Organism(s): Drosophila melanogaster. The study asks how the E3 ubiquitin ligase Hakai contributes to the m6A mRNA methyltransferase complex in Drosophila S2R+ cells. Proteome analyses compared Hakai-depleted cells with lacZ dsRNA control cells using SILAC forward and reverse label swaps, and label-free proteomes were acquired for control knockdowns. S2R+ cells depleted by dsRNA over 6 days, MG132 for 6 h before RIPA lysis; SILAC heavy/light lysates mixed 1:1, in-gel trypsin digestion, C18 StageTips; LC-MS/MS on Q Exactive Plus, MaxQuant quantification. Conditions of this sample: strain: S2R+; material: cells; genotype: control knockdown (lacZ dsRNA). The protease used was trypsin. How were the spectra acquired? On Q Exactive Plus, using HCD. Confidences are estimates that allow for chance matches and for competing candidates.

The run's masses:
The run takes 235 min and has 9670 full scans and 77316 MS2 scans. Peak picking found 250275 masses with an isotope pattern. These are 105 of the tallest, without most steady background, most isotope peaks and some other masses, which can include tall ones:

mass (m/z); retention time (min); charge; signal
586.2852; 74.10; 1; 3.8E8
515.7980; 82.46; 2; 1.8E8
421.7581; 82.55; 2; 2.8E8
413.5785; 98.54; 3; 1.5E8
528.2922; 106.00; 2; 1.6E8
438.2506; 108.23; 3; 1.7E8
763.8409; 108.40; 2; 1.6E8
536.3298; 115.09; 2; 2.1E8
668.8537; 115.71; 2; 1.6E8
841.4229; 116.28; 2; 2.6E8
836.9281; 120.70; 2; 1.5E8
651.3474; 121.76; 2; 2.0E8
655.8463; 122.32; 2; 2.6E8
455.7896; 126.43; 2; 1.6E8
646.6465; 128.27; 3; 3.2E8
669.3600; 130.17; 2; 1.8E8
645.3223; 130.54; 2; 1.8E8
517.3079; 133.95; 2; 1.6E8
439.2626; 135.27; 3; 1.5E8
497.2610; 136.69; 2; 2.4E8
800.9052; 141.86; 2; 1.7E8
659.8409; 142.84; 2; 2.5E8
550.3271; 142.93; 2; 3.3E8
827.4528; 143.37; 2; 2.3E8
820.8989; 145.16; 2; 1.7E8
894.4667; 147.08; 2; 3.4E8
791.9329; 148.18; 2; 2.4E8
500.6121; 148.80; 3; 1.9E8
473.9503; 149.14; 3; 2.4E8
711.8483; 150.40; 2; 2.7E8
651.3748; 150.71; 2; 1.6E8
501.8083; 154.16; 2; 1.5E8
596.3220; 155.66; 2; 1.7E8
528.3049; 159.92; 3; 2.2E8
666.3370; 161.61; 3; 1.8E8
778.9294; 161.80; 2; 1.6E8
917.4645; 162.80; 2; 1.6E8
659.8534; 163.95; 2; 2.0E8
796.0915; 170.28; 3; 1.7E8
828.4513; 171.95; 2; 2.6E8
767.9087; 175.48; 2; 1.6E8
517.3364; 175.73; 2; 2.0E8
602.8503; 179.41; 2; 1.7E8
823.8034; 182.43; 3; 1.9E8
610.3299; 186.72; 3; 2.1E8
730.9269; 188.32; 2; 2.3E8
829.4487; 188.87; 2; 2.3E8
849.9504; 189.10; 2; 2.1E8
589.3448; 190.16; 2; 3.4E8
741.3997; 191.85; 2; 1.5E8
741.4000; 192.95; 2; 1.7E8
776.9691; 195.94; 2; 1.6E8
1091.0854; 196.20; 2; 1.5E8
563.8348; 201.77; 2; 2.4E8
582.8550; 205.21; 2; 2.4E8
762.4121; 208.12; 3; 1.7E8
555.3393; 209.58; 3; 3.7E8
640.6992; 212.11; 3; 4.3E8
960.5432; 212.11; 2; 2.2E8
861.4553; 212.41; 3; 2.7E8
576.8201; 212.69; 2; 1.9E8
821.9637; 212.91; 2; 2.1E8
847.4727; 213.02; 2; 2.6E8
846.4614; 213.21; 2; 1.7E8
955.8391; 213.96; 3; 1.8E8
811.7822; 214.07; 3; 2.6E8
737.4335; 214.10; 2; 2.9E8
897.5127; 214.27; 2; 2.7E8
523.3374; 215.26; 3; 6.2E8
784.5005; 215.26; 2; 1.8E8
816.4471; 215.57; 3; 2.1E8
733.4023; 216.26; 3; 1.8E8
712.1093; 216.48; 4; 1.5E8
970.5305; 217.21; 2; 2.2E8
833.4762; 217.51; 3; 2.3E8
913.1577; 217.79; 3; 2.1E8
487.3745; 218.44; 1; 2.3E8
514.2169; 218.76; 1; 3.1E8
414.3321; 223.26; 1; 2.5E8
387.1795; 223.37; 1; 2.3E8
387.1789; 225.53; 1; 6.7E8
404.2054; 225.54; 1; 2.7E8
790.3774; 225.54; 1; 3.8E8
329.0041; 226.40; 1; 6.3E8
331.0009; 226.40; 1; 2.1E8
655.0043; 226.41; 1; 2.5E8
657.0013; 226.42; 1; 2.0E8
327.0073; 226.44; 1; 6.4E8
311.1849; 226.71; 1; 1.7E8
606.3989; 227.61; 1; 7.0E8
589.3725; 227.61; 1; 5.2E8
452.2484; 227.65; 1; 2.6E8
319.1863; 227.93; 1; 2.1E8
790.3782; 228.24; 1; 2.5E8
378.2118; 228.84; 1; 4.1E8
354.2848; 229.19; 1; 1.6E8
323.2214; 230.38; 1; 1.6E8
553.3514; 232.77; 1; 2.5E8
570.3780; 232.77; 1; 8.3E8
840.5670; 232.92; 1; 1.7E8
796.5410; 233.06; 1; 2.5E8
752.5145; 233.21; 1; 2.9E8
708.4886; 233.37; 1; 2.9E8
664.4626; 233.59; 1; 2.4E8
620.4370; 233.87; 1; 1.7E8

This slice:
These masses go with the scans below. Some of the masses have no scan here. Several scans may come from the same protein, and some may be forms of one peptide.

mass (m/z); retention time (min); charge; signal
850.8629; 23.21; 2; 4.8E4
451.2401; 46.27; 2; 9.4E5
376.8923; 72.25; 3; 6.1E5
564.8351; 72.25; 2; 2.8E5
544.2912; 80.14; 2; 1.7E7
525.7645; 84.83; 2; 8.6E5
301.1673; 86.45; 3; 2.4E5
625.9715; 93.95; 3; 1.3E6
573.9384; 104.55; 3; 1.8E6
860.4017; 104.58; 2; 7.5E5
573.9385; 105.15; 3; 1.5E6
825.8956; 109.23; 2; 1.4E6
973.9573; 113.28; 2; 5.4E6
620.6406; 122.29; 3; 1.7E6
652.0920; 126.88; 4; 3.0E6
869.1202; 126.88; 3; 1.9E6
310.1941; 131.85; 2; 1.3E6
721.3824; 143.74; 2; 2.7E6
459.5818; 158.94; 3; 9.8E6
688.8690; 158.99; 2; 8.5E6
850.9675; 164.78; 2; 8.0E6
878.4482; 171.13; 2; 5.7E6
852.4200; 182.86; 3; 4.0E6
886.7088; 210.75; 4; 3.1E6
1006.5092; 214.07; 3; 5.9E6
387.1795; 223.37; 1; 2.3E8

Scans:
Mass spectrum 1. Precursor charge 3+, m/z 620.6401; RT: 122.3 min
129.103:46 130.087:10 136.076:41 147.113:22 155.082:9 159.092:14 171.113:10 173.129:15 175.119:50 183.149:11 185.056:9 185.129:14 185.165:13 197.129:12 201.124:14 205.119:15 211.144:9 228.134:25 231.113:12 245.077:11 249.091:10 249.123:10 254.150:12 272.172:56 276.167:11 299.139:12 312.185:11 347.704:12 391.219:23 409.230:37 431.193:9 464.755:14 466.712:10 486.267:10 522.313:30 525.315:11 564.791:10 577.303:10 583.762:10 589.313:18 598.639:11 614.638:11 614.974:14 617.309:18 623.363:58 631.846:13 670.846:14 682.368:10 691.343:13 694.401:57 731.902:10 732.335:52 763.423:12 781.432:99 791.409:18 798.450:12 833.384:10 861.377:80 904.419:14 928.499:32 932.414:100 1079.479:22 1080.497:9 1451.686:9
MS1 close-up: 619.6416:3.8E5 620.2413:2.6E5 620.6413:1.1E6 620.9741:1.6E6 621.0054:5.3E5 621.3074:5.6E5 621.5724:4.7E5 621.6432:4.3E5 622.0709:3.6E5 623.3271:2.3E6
Peak identities: 173.13 LS-CO internal, 175.12 y1, 201.12 LS internal, 205.12 y3^2, 245.08 DE internal, 272.17 y2, 312.19 y5^2, 347.70 y6^2, 391.22 y7^2, 409.23 y3, 431.19 b7^2, 464.76 y8^2, 466.71 b8^2, 486.27 b4, 522.31 y4, 564.79 y10^2, 583.76 b10^2, 589.31 a5, 614.64 precursor-H2O^3, 614.97 precursor-H2O^3 13C, 617.31 b5, 623.36 y5, 694.40 y6, 732.34 b6, 763.42 y7-H2O, 781.43 y7, 833.38 a7, 861.38 b7, 904.42 a8, 928.50 y8, 932.41 b8, 1079.48 b9, 1451.69 b13
Likeliest peptide: RLSEMDEAFSATLHPR - 99%
Source protein: Exocyst complex component 4 (Sec8, Q9VNH6)

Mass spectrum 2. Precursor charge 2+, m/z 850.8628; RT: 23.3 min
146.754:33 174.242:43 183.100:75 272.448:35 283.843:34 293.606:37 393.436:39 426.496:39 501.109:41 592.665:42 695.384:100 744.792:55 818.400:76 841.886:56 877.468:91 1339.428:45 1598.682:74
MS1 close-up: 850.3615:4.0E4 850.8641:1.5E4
Peak identities: no ion series assigned
Likeliest peptide: unknown

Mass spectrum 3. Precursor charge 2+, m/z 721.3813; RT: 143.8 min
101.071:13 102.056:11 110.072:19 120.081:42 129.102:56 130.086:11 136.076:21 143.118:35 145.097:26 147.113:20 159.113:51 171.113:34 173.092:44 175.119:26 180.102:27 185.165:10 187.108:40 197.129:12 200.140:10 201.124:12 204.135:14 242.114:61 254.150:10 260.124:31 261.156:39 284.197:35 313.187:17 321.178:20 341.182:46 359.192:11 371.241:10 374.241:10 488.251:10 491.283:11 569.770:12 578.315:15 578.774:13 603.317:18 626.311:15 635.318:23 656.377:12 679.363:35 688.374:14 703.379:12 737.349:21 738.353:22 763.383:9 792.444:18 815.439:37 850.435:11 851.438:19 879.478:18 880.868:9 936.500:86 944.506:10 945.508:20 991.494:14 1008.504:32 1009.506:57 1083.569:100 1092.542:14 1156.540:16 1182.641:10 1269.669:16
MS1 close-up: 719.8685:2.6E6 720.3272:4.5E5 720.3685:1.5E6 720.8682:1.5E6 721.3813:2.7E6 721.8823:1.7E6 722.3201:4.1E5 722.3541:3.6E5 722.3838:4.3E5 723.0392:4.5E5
Peak identities: 120.08 imm. F, 129.10 y1-H2O, 130.09 y1-NH3, 145.10 a2, 147.11 y1, 159.11 SV-CO internal, 173.09 b2, 187.11 SV internal, 201.12 SI internal, 242.11 b3-H2O, 260.12 b3, 321.18 y3, 341.18 b4-H2O, 359.19 b4, 488.25 b5-H2O, 491.28 y5, 578.32 y6, 679.36 y7, 792.44 y8, 879.48 y9, 936.50 y10, 1008.50 b11, 1083.57 y11, 1182.64 y12, 1269.67 y13
Likeliest peptide: TASVFGSITSGISSK - 99%
Source protein: Uncharacterized protein, isoform O (BcDNA:RH27395, A0A0B4K897)
Likely interfering peptide: GILM[Oxidation]GTLSM[Oxidation]ELGGK, 2+, precursor 719.87. Ions: 171.11 b2, 204.14 y2, 261.16 y3, 284.20 b3, 374.24 y4, 737.35 y7, 850.44 y8

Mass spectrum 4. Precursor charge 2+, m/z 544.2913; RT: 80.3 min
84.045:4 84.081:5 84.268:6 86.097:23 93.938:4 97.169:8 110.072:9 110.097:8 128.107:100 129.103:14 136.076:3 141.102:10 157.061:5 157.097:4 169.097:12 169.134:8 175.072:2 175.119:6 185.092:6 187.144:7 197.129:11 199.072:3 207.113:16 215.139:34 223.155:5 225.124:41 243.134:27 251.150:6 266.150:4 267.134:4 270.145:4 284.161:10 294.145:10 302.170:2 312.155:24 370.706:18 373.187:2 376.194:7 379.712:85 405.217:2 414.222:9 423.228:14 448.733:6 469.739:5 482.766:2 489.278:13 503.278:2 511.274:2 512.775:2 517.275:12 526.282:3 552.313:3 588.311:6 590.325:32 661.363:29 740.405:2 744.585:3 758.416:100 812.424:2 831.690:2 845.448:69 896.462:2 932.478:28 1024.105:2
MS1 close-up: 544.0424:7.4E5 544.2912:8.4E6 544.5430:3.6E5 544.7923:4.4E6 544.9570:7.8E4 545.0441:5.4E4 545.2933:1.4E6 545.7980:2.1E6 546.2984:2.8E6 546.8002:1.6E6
Peak identities: no ion series assigned
Likeliest peptide: no reliable match

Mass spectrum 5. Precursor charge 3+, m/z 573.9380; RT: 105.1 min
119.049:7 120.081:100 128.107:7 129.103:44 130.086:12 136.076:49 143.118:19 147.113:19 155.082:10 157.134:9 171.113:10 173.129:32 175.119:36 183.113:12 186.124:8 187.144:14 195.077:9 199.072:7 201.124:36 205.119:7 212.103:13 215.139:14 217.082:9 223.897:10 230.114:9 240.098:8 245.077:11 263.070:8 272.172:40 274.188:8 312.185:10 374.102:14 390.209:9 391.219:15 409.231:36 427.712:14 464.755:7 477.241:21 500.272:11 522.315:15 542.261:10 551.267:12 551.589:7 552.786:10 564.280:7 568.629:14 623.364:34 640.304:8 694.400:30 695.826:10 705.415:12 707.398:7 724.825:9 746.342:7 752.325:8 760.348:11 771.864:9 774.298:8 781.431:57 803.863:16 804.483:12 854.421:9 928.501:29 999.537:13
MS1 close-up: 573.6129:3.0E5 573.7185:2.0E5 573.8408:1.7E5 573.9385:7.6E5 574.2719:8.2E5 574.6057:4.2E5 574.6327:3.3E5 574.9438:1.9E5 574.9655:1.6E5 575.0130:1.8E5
Against scan 1, this peptide measures about 140.11 Da lighter. Shared peaks include scan 1's y4, y5, y5^2, y6, y7, y7^2, y8 and y8^2.
Peak identities: 120.08 imm. F, 173.13 a2, 175.12 y1, 183.11 b2-H2O, 187.14 TL-CO internal, 199.07 SE-H2O internal, 201.12 b2, 205.12 y3^2, 215.14 TL internal, 217.08 SE internal, 245.08 DE internal, 263.07 M[Oxidation]D internal, 272.17 y2, 312.19 y5^2, 391.22 y7^2, 409.23 y3, 464.76 y8^2, 500.27 y9^2, 522.32 y4, 623.36 y5, 694.40 y6, 695.83 y12^2, 724.83 b13^2, 760.35 y13^2, 771.86 y14-CH4SO^2, 774.30 b7-H2O, 781.43 y7, 803.86 y14^2, 928.50 y8, 999.54 y9
Likeliest peptide: LSEM[Oxidation]DEAFSATLHPR - 99%
Source protein: Exocyst complex component 4 (Sec8, Q9VNH6)

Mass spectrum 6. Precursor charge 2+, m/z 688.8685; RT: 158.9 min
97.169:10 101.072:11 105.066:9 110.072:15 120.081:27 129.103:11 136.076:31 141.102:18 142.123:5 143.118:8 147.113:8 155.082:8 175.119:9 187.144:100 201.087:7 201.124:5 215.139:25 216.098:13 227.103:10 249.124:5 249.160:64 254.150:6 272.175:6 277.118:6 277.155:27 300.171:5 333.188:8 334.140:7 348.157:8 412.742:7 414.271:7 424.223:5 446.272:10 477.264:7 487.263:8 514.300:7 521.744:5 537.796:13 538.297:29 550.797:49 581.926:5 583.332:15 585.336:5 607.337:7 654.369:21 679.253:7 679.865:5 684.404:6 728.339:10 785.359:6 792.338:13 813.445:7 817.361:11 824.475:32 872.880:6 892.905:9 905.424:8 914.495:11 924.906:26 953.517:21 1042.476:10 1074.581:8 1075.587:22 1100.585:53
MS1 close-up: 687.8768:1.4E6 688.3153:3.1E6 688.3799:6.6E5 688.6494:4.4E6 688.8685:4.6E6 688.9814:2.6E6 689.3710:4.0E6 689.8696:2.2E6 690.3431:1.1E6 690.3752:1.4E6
Peak identities: 110.07 imm. H, 120.08 imm. F, 136.08 imm. Y, 175.12 y1, 249.12 FE-CO internal, 249.16 a2, 277.12 FE internal, 277.16 b2, 333.19 y3, 334.14 FEG internal, 412.74 y8^2, 424.22 b3, 446.27 y4, 477.26 y9^2, 550.80 y10^2, 583.33 y5, 607.34 y11^2, 654.37 y6, 679.87 precursor-H2O^2, 824.48 y8, 953.52 y9, 1100.59 y10
Likeliest peptide: YIFEGLAHLASR - 99%
Source protein: Exocyst complex component 4 (Sec8, Q9VNH6)
Likely interfering peptide: AEFLTEVAPEIR, 2+, precursor 687.87. Ions: 201.09 b2, 348.16 b3, 514.30 y4, 585.34 y5, 684.40 y6, 813.45 y7, 914.50 y8

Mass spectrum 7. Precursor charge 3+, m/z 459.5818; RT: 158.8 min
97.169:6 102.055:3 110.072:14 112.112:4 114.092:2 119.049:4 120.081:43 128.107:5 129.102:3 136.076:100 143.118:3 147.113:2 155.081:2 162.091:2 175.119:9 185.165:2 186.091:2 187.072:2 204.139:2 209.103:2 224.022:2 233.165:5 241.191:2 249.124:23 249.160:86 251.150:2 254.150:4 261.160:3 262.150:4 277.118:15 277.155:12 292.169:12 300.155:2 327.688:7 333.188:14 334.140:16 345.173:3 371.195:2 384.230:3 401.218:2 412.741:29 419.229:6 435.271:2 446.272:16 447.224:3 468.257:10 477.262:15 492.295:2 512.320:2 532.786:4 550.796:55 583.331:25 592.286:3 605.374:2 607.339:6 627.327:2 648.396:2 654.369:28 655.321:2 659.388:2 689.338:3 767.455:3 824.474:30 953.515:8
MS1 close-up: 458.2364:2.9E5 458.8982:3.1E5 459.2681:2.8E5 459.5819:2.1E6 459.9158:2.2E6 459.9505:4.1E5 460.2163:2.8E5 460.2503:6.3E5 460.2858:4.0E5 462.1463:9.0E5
The same neutral mass as scan 6, at another charge and at about the same time. The peaks in common include scan 6's y5, y6, y8, y8^2, y9, y9^2, y10^2 and y11^2.
Peak identities: 102.06 imm. E, 110.07 imm. H, 120.08 imm. F, 136.08 imm. Y, 175.12 y1, 187.07 EG internal, 209.10 AH internal, 233.17 IF-CO internal, 249.12 FE-CO internal, 249.16 a2, 251.15 HL internal, 261.16 IF internal, 262.15 y2, 277.12 FE internal, 277.16 b2, 292.17 y5^2, 300.16 EGL internal, 327.69 y6^2, 333.19 y3, 334.14 FEG internal, 371.20 EGLA internal, 384.23 y7^2, 412.74 y8^2, 435.27 LAHL internal, 446.27 y4, 447.22 IFEG internal, 468.26 y9-H2O^2, 477.26 y9^2, 550.80 y10^2, 583.33 y5, 607.34 y11^2, 654.37 y6, 767.46 y7, 824.47 y8, 953.52 y9
Likeliest peptide: YIFEGLAHLASR - 99%
Source protein: Exocyst complex component 4 (Sec8, Q9VNH6)

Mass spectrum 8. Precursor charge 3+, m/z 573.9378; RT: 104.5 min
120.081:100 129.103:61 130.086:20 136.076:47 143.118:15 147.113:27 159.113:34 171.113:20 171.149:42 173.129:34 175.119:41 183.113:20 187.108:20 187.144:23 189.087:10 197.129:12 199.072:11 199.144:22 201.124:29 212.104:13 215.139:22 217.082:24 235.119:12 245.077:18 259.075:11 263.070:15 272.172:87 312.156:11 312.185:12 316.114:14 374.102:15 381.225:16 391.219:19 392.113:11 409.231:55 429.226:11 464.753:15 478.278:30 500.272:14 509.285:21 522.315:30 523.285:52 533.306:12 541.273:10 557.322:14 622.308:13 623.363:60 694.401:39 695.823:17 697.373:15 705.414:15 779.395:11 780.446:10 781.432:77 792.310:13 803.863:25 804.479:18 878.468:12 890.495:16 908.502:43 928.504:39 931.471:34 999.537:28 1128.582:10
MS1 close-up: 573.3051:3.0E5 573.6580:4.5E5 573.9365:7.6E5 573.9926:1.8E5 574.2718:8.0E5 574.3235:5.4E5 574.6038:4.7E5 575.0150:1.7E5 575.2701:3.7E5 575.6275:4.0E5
The same precursor as scan 5. Shared peaks include that scan's y7, y7^2, y8, y8^2, y9, y9^2, y12^2 and y14^2.
Peak identities: 120.08 imm. F, 173.13 a2, 175.12 y1, 183.11 b2-H2O, 187.14 TL-CO internal, 189.09 SE-CO internal, 197.13 TL-H2O internal, 199.07 SE-H2O internal, 201.12 b2, 215.14 TL internal, 217.08 SE internal, 235.12 HP internal, 245.08 DE internal, 263.07 M[Oxidation]D internal, 272.17 y2, 312.16 b3-H2O, 312.19 y5^2, 316.11 DEA internal, 374.10 EM[Oxidation]D-H2O internal, 391.22 y7^2, 392.11 EM[Oxidation]D internal, 409.23 y3, 464.75 y8^2, 500.27 y9^2, 522.32 y4, 622.31 y11^2, 623.36 y5, 694.40 y6, 695.82 y12^2, 781.43 y7, 792.31 b7, 803.86 y14^2, 928.50 y8, 999.54 y9, 1128.58 y10
Likeliest peptide: LSEM[Oxidation]DEAFSATLHPR - 99%
Source protein: Exocyst complex component 4 (Sec8, Q9VNH6)

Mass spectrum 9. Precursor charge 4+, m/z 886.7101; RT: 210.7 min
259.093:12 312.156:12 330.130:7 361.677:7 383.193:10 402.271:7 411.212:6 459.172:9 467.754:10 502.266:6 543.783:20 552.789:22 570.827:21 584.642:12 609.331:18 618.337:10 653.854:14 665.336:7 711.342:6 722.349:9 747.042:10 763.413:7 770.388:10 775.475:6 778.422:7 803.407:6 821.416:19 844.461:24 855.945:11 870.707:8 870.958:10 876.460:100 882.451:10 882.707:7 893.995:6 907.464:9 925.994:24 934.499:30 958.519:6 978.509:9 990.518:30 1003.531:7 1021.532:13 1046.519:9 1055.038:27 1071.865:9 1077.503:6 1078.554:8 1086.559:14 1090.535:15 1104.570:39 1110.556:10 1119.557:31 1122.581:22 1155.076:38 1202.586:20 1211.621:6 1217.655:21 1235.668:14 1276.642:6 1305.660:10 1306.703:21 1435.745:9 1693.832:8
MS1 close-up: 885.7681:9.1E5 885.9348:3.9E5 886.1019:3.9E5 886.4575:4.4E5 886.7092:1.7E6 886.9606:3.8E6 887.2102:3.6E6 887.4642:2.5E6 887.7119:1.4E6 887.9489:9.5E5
Peak identities: no ion series assigned
Likeliest peptide: unknown

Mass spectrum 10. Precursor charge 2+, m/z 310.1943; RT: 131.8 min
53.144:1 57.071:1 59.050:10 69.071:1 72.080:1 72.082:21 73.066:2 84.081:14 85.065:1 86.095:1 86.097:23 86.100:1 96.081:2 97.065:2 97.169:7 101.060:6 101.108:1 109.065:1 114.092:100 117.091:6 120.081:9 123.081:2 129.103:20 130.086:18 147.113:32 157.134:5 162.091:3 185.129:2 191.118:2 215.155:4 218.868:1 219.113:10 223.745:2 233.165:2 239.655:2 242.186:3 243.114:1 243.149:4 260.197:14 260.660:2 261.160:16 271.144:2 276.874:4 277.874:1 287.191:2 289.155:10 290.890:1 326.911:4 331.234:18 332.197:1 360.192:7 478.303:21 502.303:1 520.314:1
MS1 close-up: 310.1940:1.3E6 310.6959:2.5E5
Peak identities: no ion series assigned
Likeliest peptide: not identified

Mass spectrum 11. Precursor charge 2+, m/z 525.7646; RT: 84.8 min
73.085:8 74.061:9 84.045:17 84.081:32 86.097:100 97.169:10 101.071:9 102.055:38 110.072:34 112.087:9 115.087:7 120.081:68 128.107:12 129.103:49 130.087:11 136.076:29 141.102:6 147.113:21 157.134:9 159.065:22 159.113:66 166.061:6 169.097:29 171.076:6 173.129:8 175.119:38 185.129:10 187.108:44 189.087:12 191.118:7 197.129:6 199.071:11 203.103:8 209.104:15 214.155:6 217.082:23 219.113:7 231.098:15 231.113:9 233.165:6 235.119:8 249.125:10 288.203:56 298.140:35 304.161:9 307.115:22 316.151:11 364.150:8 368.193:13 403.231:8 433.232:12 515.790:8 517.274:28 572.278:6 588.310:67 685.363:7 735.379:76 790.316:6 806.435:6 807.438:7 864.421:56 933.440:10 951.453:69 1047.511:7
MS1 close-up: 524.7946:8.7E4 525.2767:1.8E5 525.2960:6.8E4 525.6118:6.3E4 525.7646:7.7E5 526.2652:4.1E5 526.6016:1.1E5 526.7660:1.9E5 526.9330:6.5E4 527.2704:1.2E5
Peak identities: 84.05 imm. E-H2O, 86.10 imm. L/I, 102.06 imm. E, 112.09 imm. R-NH3, 120.08 imm. F, 159.11 a2, 169.10 b2-H2O, 175.12 y1, 187.11 b2, 189.09 SE-CO internal, 191.12 FA-CO internal, 199.07 SE-H2O internal, 217.08 SE internal, 219.11 FA internal, 288.20 y2, 298.14 b3-H2O, 316.15 b3, 364.15 SEF internal, 368.19 y6^2, 403.23 y3, 517.27 y4, 588.31 y5, 735.38 y6, 864.42 y7, 933.44 y8-H2O, 951.45 y8
Likeliest peptide: VSEFANDLR - 99%
Source protein: Exocyst complex component 4 (Sec8, Q9VNH6)

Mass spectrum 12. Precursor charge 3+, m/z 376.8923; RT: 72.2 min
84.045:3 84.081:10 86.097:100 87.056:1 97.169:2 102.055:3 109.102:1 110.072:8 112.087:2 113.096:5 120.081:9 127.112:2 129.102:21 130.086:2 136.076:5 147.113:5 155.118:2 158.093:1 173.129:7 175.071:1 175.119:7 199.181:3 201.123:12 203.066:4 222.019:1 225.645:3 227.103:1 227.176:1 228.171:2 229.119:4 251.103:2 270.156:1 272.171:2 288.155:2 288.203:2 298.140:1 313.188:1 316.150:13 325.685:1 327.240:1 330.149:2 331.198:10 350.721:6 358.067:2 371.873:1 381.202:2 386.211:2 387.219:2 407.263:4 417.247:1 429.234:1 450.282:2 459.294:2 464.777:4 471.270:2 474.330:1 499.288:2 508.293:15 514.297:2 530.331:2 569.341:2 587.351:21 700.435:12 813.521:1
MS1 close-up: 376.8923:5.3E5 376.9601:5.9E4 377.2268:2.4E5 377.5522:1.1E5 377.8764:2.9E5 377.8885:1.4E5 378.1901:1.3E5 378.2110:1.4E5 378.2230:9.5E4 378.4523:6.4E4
Peak identities: 84.08 imm. K-NH3, 86.10 imm. L/I, 129.10 y1-H2O, 130.09 y1-NH3, 147.11 y1, 173.13 a2, 175.07 SD-CO internal, 199.18 IL-CO internal, 201.12 b2, 203.07 SD internal, 227.18 IL internal, 229.12 DI internal, 288.16 a3, 298.14 b3-H2O, 313.19 y3-H2O, 316.15 b3, 331.20 y3, 350.72 y7^2, 407.26 y8^2, 429.23 b4, 459.29 y4, 464.78 y9^2, 499.29 y10-H2O^2, 508.29 y10^2, 530.33 y5, 569.34 y6-H2O, 587.35 y6, 700.44 y7, 813.52 y8
Likeliest peptide: LSDILGAKPSK - 99%
Source protein: Exocyst complex component 4 (Sec8, Q9VNH6)

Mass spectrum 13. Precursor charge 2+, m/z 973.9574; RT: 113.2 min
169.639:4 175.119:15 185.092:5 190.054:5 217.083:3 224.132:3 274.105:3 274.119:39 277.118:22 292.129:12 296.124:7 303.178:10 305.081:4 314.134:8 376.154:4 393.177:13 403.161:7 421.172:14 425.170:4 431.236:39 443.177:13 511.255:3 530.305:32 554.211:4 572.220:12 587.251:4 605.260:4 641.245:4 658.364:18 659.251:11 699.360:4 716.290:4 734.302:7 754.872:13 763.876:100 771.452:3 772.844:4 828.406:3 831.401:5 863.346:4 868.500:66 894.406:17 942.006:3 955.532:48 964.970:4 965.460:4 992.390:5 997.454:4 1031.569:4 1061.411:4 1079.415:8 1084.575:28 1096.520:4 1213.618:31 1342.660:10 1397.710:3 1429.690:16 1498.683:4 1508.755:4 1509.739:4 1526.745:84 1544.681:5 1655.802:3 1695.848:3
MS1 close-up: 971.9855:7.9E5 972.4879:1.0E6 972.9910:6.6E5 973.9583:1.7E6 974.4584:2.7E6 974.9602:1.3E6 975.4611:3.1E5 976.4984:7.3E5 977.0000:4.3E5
Peak identities: 175.12 y1, 185.09 PS internal, 217.08 SE internal, 274.12 b3-H2O, 277.12 FE internal, 292.13 b3, 296.12 EPS-H2O internal, 303.18 y2, 314.13 EPS internal, 393.18 a4, 403.16 b4-H2O, 421.17 b4, 431.24 y3, 443.18 EPSE internal, 530.31 y4, 572.22 PSEEE internal, 587.25 b6-H2O, 605.26 b6, 658.36 y5, 659.25 PSEEES internal, 716.29 b7-H2O, 734.30 b7, 754.87 y13-H2O^2, 763.88 y13^2, 771.45 y6, 828.41 y14^2, 863.35 b8, 868.50 y7, 955.53 y8, 992.39 b9, 1061.41 b10-H2O, 1079.42 b10, 1084.58 y9, 1213.62 y10, 1342.66 y11, 1429.69 y12, 1498.68 b14-H2O, 1526.75 y13, 1655.80 y14
Likeliest peptide: GSFEPSEEESPLQVQQR - 99%
Source protein: Exocyst complex component 4 (Sec8, Q9VNH6)

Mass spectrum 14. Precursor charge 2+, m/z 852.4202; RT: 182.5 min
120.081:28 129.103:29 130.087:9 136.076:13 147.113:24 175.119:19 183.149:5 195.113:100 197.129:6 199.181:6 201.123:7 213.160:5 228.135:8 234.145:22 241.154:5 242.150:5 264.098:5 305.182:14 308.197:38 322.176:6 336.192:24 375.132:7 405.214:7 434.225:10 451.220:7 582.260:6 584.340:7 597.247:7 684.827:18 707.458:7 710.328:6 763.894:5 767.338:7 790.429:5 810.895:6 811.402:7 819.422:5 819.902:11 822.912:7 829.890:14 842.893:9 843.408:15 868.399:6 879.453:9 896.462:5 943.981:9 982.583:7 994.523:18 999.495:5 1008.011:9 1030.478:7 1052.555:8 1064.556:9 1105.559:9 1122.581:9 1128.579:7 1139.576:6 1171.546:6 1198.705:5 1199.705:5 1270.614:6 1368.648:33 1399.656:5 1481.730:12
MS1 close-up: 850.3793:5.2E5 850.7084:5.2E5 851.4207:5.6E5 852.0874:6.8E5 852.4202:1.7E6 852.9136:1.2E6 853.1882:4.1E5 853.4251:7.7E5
Peak identities: 129.10 y1-H2O, 130.09 y1-NH3, 147.11 y1, 234.15 y2, 305.18 y3, 434.23 y4, 843.41 precursor-H2O^2, 1270.61 b12, 1399.66 b13
Likeliest peptide: [Acetyl]-MAKSQAGQTVEPEASK - 35%
Source protein: RING finger protein vilya (vilya, O76908), if the peptide is right

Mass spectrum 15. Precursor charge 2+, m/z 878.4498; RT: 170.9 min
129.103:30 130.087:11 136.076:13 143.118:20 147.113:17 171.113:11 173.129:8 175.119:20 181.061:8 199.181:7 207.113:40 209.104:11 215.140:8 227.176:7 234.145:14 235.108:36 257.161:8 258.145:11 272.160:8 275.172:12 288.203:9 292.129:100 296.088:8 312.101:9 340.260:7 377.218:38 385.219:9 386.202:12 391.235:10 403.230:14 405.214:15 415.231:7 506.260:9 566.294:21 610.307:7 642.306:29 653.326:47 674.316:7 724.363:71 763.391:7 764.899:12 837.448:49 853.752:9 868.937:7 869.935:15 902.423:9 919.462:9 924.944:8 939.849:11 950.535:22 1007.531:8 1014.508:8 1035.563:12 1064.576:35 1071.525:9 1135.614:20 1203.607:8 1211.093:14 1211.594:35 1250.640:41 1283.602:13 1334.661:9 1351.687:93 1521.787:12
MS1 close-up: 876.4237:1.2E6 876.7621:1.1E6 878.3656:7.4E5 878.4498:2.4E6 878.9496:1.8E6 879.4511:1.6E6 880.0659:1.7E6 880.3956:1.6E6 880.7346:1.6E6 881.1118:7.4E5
Peak identities: 129.10 y1-H2O, 130.09 y1-NH3, 136.08 imm. Y, 143.12 GI-CO internal, 147.11 y1, 171.11 GI internal, 199.18 LL-CO internal, 207.11 a2, 215.14 IT internal, 227.18 LL internal, 235.11 b2, 257.16 y2-H2O, 258.15 y2-NH3, 272.16 GIT internal, 275.17 y2, 292.13 b3, 377.22 a4, 385.22 y3-H2O, 386.20 y3-NH3, 403.23 y3, 405.21 b4, 506.26 b5, 566.29 y4, 653.33 y5, 674.32 b7-H2O, 724.36 y6, 837.45 y7, 869.94 precursor-NH3^2, 902.42 b9-NH3, 919.46 b9, 950.54 y8, 1064.58 y9, 1135.61 y10, 1250.64 y11, 1334.66 y12-NH3, 1351.69 y12, 1521.79 y14
Likeliest peptide: SFGITDANLLASYQQK - 99%
Source protein: Exocyst complex component 4 (Sec8, Q9VNH6)

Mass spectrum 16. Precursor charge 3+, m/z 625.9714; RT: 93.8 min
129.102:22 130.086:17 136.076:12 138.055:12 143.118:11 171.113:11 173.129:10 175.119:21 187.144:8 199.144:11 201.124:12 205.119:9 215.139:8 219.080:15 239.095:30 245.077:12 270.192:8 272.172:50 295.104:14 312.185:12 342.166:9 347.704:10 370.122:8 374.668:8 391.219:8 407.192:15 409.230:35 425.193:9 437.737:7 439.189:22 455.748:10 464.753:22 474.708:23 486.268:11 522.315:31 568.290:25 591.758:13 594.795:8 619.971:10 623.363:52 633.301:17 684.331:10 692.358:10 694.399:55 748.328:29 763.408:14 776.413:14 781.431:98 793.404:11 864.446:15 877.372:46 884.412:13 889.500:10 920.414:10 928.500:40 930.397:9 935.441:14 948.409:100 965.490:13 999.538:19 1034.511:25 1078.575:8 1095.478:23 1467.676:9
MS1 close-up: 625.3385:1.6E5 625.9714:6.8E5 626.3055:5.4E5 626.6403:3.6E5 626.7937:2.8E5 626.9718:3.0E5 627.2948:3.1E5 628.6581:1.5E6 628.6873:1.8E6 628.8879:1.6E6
Relative to scan 1, the neutral mass is about 15.99 Da heavier. Shared peaks include that scan's y5, y5^2, y6, y6^2, y7, y7^2, y8 and y8^2. Shifted by that mass, divided by the ion's charge: scan 1's b5 to 633.30, b6 to 748.33, b7 to 877.37, b7^2 to 439.19, b8 to 948.41.
Peak identities: 173.13 LS-CO internal, 175.12 y1, 187.14 TL-CO internal, 201.12 LS internal, 205.12 y3^2, 215.14 TL internal, 245.08 DE internal, 270.19 b2, 272.17 y2, 312.19 y5^2, 347.70 y6^2, 374.67 b6^2, 391.22 y7^2, 407.19 FSAT internal, 409.23 y3, 439.19 b7^2, 455.75 y8-H2O^2, 464.75 y8^2, 474.71 b8^2, 486.27 b4, 522.32 y4, 591.76 b10^2, 619.97 precursor-H2O^3, 623.36 y5, 633.30 b5, 684.33 b6-CH4SO, 694.40 y6, 748.33 b6, 781.43 y7, 877.37 b7, 884.41 b8-CH4SO, 920.41 a8, 928.50 y8, 930.40 b8-H2O, 948.41 b8, 999.54 y9, 1095.48 b9, 1467.68 b13
Likeliest peptide: RLSEM[Oxidation]DEAFSATLHPR - 99%
Source protein: Exocyst complex component 4 (Sec8, Q9VNH6)
Likely interfering peptide: AVLTATSSLTER, 2+, precursor 624.84. Ions: 171.11 b2, 692.36 y6, 793.40 y7, 864.45 y8, 965.49 y9, 1078.58 y10

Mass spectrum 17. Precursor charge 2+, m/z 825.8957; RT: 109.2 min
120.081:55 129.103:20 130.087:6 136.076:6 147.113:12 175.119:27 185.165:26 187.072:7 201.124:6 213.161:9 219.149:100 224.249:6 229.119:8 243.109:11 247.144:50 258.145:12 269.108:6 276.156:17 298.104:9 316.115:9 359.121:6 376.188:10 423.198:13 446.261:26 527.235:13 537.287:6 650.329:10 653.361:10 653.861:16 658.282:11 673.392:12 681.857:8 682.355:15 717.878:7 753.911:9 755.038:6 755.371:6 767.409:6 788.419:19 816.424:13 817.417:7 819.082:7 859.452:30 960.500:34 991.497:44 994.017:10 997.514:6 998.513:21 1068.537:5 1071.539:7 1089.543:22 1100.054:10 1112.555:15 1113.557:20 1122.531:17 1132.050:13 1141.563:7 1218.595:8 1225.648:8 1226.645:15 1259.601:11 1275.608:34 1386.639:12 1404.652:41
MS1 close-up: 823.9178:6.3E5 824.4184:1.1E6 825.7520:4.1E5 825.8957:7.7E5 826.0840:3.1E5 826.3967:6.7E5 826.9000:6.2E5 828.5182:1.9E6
Peak identities: 120.08 imm. F, 129.10 y1-H2O, 130.09 y1-NH3, 147.11 y1, 187.07 EG internal, 201.12 VE-CO internal, 219.15 a2, 229.12 VE internal, 247.14 b2, 258.15 y2-H2O, 276.16 y2, 298.10 EGE-H2O internal, 316.12 EGE internal, 376.19 b3, 446.26 y4, 673.39 y6, 788.42 y7, 859.45 y8, 960.50 y9, 1071.54 y10-H2O, 1089.54 y10, 1218.60 y11, 1275.61 y12, 1386.64 y13-H2O, 1404.65 y13
Likeliest peptide: FVEGEETADNLGIEK - 99%
Source protein: Anoctamin (CG10353-RD, D3PFF9)

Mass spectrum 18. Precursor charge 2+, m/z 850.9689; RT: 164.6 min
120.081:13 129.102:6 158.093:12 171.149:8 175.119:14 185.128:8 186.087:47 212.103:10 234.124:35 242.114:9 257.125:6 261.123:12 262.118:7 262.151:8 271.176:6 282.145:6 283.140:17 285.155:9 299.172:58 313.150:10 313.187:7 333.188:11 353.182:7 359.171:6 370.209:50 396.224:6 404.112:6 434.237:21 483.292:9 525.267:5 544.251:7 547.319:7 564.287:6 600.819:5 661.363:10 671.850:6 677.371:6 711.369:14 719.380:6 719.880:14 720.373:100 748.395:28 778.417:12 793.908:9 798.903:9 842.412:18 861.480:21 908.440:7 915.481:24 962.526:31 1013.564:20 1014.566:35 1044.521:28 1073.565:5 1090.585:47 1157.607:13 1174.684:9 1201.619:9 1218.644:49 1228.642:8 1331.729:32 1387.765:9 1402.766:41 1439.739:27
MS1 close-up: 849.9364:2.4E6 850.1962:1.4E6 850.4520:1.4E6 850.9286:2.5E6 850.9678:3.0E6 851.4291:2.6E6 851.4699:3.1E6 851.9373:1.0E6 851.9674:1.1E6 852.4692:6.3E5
Peak identities: 158.09 a2, 175.12 y1, 185.13 AI internal, 186.09 b2, 257.13 QQ internal, 262.15 y2, 271.18 a3, 282.15 b3-NH3, 299.17 b3, 313.19 ALQ internal, 333.19 y3, 353.18 b4-NH3, 370.21 b4, 434.24 y4, 483.29 b5, 547.32 y5, 600.82 y11-H2O^2, 661.36 y6, 748.40 y7, 861.48 y8, 962.53 y9, 1073.57 y10-NH3, 1090.59 y10, 1201.62 y11-NH3, 1218.64 y11, 1331.73 y12, 1402.77 y13
Likeliest peptide: NAIALQQTLSNITASR - 99%
Source protein: Exocyst complex component 4 (Sec8, Q9VNH6)

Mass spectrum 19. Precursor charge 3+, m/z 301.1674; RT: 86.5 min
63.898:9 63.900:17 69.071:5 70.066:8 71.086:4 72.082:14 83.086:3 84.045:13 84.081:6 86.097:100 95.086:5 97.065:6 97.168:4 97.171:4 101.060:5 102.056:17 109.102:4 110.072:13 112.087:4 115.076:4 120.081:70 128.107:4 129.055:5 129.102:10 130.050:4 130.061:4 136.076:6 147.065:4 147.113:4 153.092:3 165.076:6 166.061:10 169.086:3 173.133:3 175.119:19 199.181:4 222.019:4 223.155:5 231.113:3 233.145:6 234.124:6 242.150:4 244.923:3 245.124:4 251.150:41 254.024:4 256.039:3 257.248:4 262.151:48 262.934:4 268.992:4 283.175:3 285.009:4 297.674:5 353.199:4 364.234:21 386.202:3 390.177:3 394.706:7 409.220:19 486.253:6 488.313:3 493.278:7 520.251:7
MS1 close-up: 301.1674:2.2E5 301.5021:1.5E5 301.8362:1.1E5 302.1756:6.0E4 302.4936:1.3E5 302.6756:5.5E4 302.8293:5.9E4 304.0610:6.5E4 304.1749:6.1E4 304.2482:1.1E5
Peak identities: 84.05 imm. E-H2O, 86.10 imm. L/I, 102.06 imm. E, 110.07 imm. H, 112.09 imm. R-NH3, 120.08 imm. F, 175.12 y1, 223.16 a2, 245.12 y2-NH3, 251.15 b2, 262.15 y2, 364.23 b3, 394.71 y6^2, 409.22 y3, 493.28 b4, 520.25 y4-H2O
Likeliest peptide: IHLEFSR - 99%
Source protein: Anoctamin (CG10353-RD, D3PFF9)

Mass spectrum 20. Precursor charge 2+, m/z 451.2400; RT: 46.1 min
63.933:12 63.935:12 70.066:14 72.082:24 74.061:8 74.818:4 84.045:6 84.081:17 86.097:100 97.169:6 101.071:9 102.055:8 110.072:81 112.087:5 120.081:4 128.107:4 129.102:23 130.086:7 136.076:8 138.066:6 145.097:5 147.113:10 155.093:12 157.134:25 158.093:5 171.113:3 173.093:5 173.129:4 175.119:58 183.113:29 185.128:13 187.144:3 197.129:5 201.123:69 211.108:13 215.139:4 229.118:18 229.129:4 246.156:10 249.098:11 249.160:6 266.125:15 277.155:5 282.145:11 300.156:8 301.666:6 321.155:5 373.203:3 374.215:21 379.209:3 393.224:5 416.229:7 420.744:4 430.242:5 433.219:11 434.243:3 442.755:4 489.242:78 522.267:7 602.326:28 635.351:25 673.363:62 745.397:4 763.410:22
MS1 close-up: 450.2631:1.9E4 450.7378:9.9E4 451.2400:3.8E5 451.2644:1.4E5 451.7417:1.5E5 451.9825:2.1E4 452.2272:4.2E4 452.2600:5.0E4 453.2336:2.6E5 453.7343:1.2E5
Peak identities: 72.08 imm. V, 84.05 imm. E-H2O, 86.10 imm. L/I, 101.07 imm. Q, 102.06 a1, 112.09 imm. R-NH3, 157.13 AL-CO internal, 158.09 y1-NH3, 171.11 VA internal, 175.12 y1, 185.13 AL internal, 201.12 a2, 211.11 b2-H2O, 229.12 b2, 229.13 y2-NH3, 246.16 y2, 282.15 b3-H2O, 300.16 b3, 301.67 y5^2, 374.22 y3, 489.24 y4, 602.33 y5, 673.36 y6
Likeliest peptide: EVALDQAR - 99%
Source protein: Exocyst complex component 4 (Sec8, Q9VNH6)

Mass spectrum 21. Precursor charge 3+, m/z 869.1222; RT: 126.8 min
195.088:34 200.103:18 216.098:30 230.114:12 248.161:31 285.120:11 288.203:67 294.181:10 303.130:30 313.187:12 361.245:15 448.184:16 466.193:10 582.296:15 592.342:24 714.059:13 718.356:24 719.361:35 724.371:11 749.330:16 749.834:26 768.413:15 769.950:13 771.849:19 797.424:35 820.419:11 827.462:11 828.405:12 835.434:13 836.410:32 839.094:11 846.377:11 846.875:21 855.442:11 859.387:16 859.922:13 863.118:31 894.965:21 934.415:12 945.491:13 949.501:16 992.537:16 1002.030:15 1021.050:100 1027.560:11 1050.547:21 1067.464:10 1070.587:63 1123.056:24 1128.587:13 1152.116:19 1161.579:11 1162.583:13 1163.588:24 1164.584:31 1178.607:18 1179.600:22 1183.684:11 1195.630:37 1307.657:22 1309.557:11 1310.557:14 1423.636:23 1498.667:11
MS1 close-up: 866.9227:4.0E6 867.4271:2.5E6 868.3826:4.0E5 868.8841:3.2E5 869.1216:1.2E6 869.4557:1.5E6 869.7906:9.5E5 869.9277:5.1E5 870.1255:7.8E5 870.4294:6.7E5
Peak identities: 216.10 b2, 248.16 y2, 285.12 b3-H2O, 303.13 b3, 361.25 y3, 448.18 b4-H2O, 466.19 b4, 592.34 y10^2, 724.37 PDRQVQ internal, 768.41 y20^3, 769.95 y13^2, 797.42 y21^3, 827.46 y14^2, 835.43 y22^3, 863.12 precursor-H2O^3, 992.54 y17^2, 1021.05 y18^2, 1067.46 b10, 1070.59 y19^2, 1123.06 b20^2, 1152.12 y20^2, 1179.60 b21^2, 1183.68 y10, 1195.63 y21^2
Likeliest peptide: TNSYVGSKDDILEPDRQVQVLTK - 90%
Source protein: Exocyst complex component 4 (Sec8, Q9VNH6)

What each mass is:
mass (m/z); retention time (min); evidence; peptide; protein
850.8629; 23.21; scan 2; unlabelled; -
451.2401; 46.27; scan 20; EVALDQAR; Sec8
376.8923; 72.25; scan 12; LSDILGAKPSK; Sec8
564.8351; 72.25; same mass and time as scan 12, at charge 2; LSDILGAKPSK; Sec8
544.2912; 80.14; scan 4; unlabelled; -
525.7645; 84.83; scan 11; VSEFANDLR; Sec8
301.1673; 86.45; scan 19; IHLEFSR; Anoctamin (D3PFF9)
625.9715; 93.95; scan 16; RLSEM[Oxidation]DEAFSATLHPR; Sec8
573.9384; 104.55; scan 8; LSEM[Oxidation]DEAFSATLHPR; Sec8
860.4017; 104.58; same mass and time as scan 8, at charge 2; LSEM[Oxidation]DEAFSATLHPR; Sec8
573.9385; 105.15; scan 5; LSEM[Oxidation]DEAFSATLHPR; Sec8
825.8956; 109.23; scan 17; FVEGEETADNLGIEK; Anoctamin (D3PFF9)
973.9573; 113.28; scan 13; GSFEPSEEESPLQVQQR; Sec8
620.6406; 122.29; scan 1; RLSEMDEAFSATLHPR; Sec8
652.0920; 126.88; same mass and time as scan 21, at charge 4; TNSYVGSKDDILEPDRQVQVLTK; Sec8
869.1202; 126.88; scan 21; TNSYVGSKDDILEPDRQVQVLTK; Sec8
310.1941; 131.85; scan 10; unlabelled; -
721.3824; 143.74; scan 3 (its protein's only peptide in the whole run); TASVFGSITSGISSK; Uncharacterized protein, isoform O (A0A0B4K897) (rests on one peptide)
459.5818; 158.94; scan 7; YIFEGLAHLASR; Sec8
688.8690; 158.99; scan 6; YIFEGLAHLASR; Sec8
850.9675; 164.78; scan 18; NAIALQQTLSNITASR; Sec8
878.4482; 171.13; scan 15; SFGITDANLLASYQQK; Sec8
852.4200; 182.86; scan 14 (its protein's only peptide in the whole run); [Acetyl]-MAKSQAGQTVEPEASK (only a guess); vilya, if the peptide is right (rests on one peptide)
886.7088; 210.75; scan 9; unlabelled; -
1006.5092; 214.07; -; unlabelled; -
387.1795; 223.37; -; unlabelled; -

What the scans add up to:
- Scans 1, 5, 6, 7, 8, 11, 12, 13, 15, 16, 18, 20 and 21: 10 peptides of Exocyst complex component 4 (Sec8, Q9VNH6). These scans cover residues 681-697, 743-751, 817-855, 859-870, 893-916 and 955-981 of its 985 residues.
- Scans 17 and 19: 2 peptides of Anoctamin (CG10353-RD, D3PFF9). These scans cover residues 302-308 and 340-354 of its 1029 residues.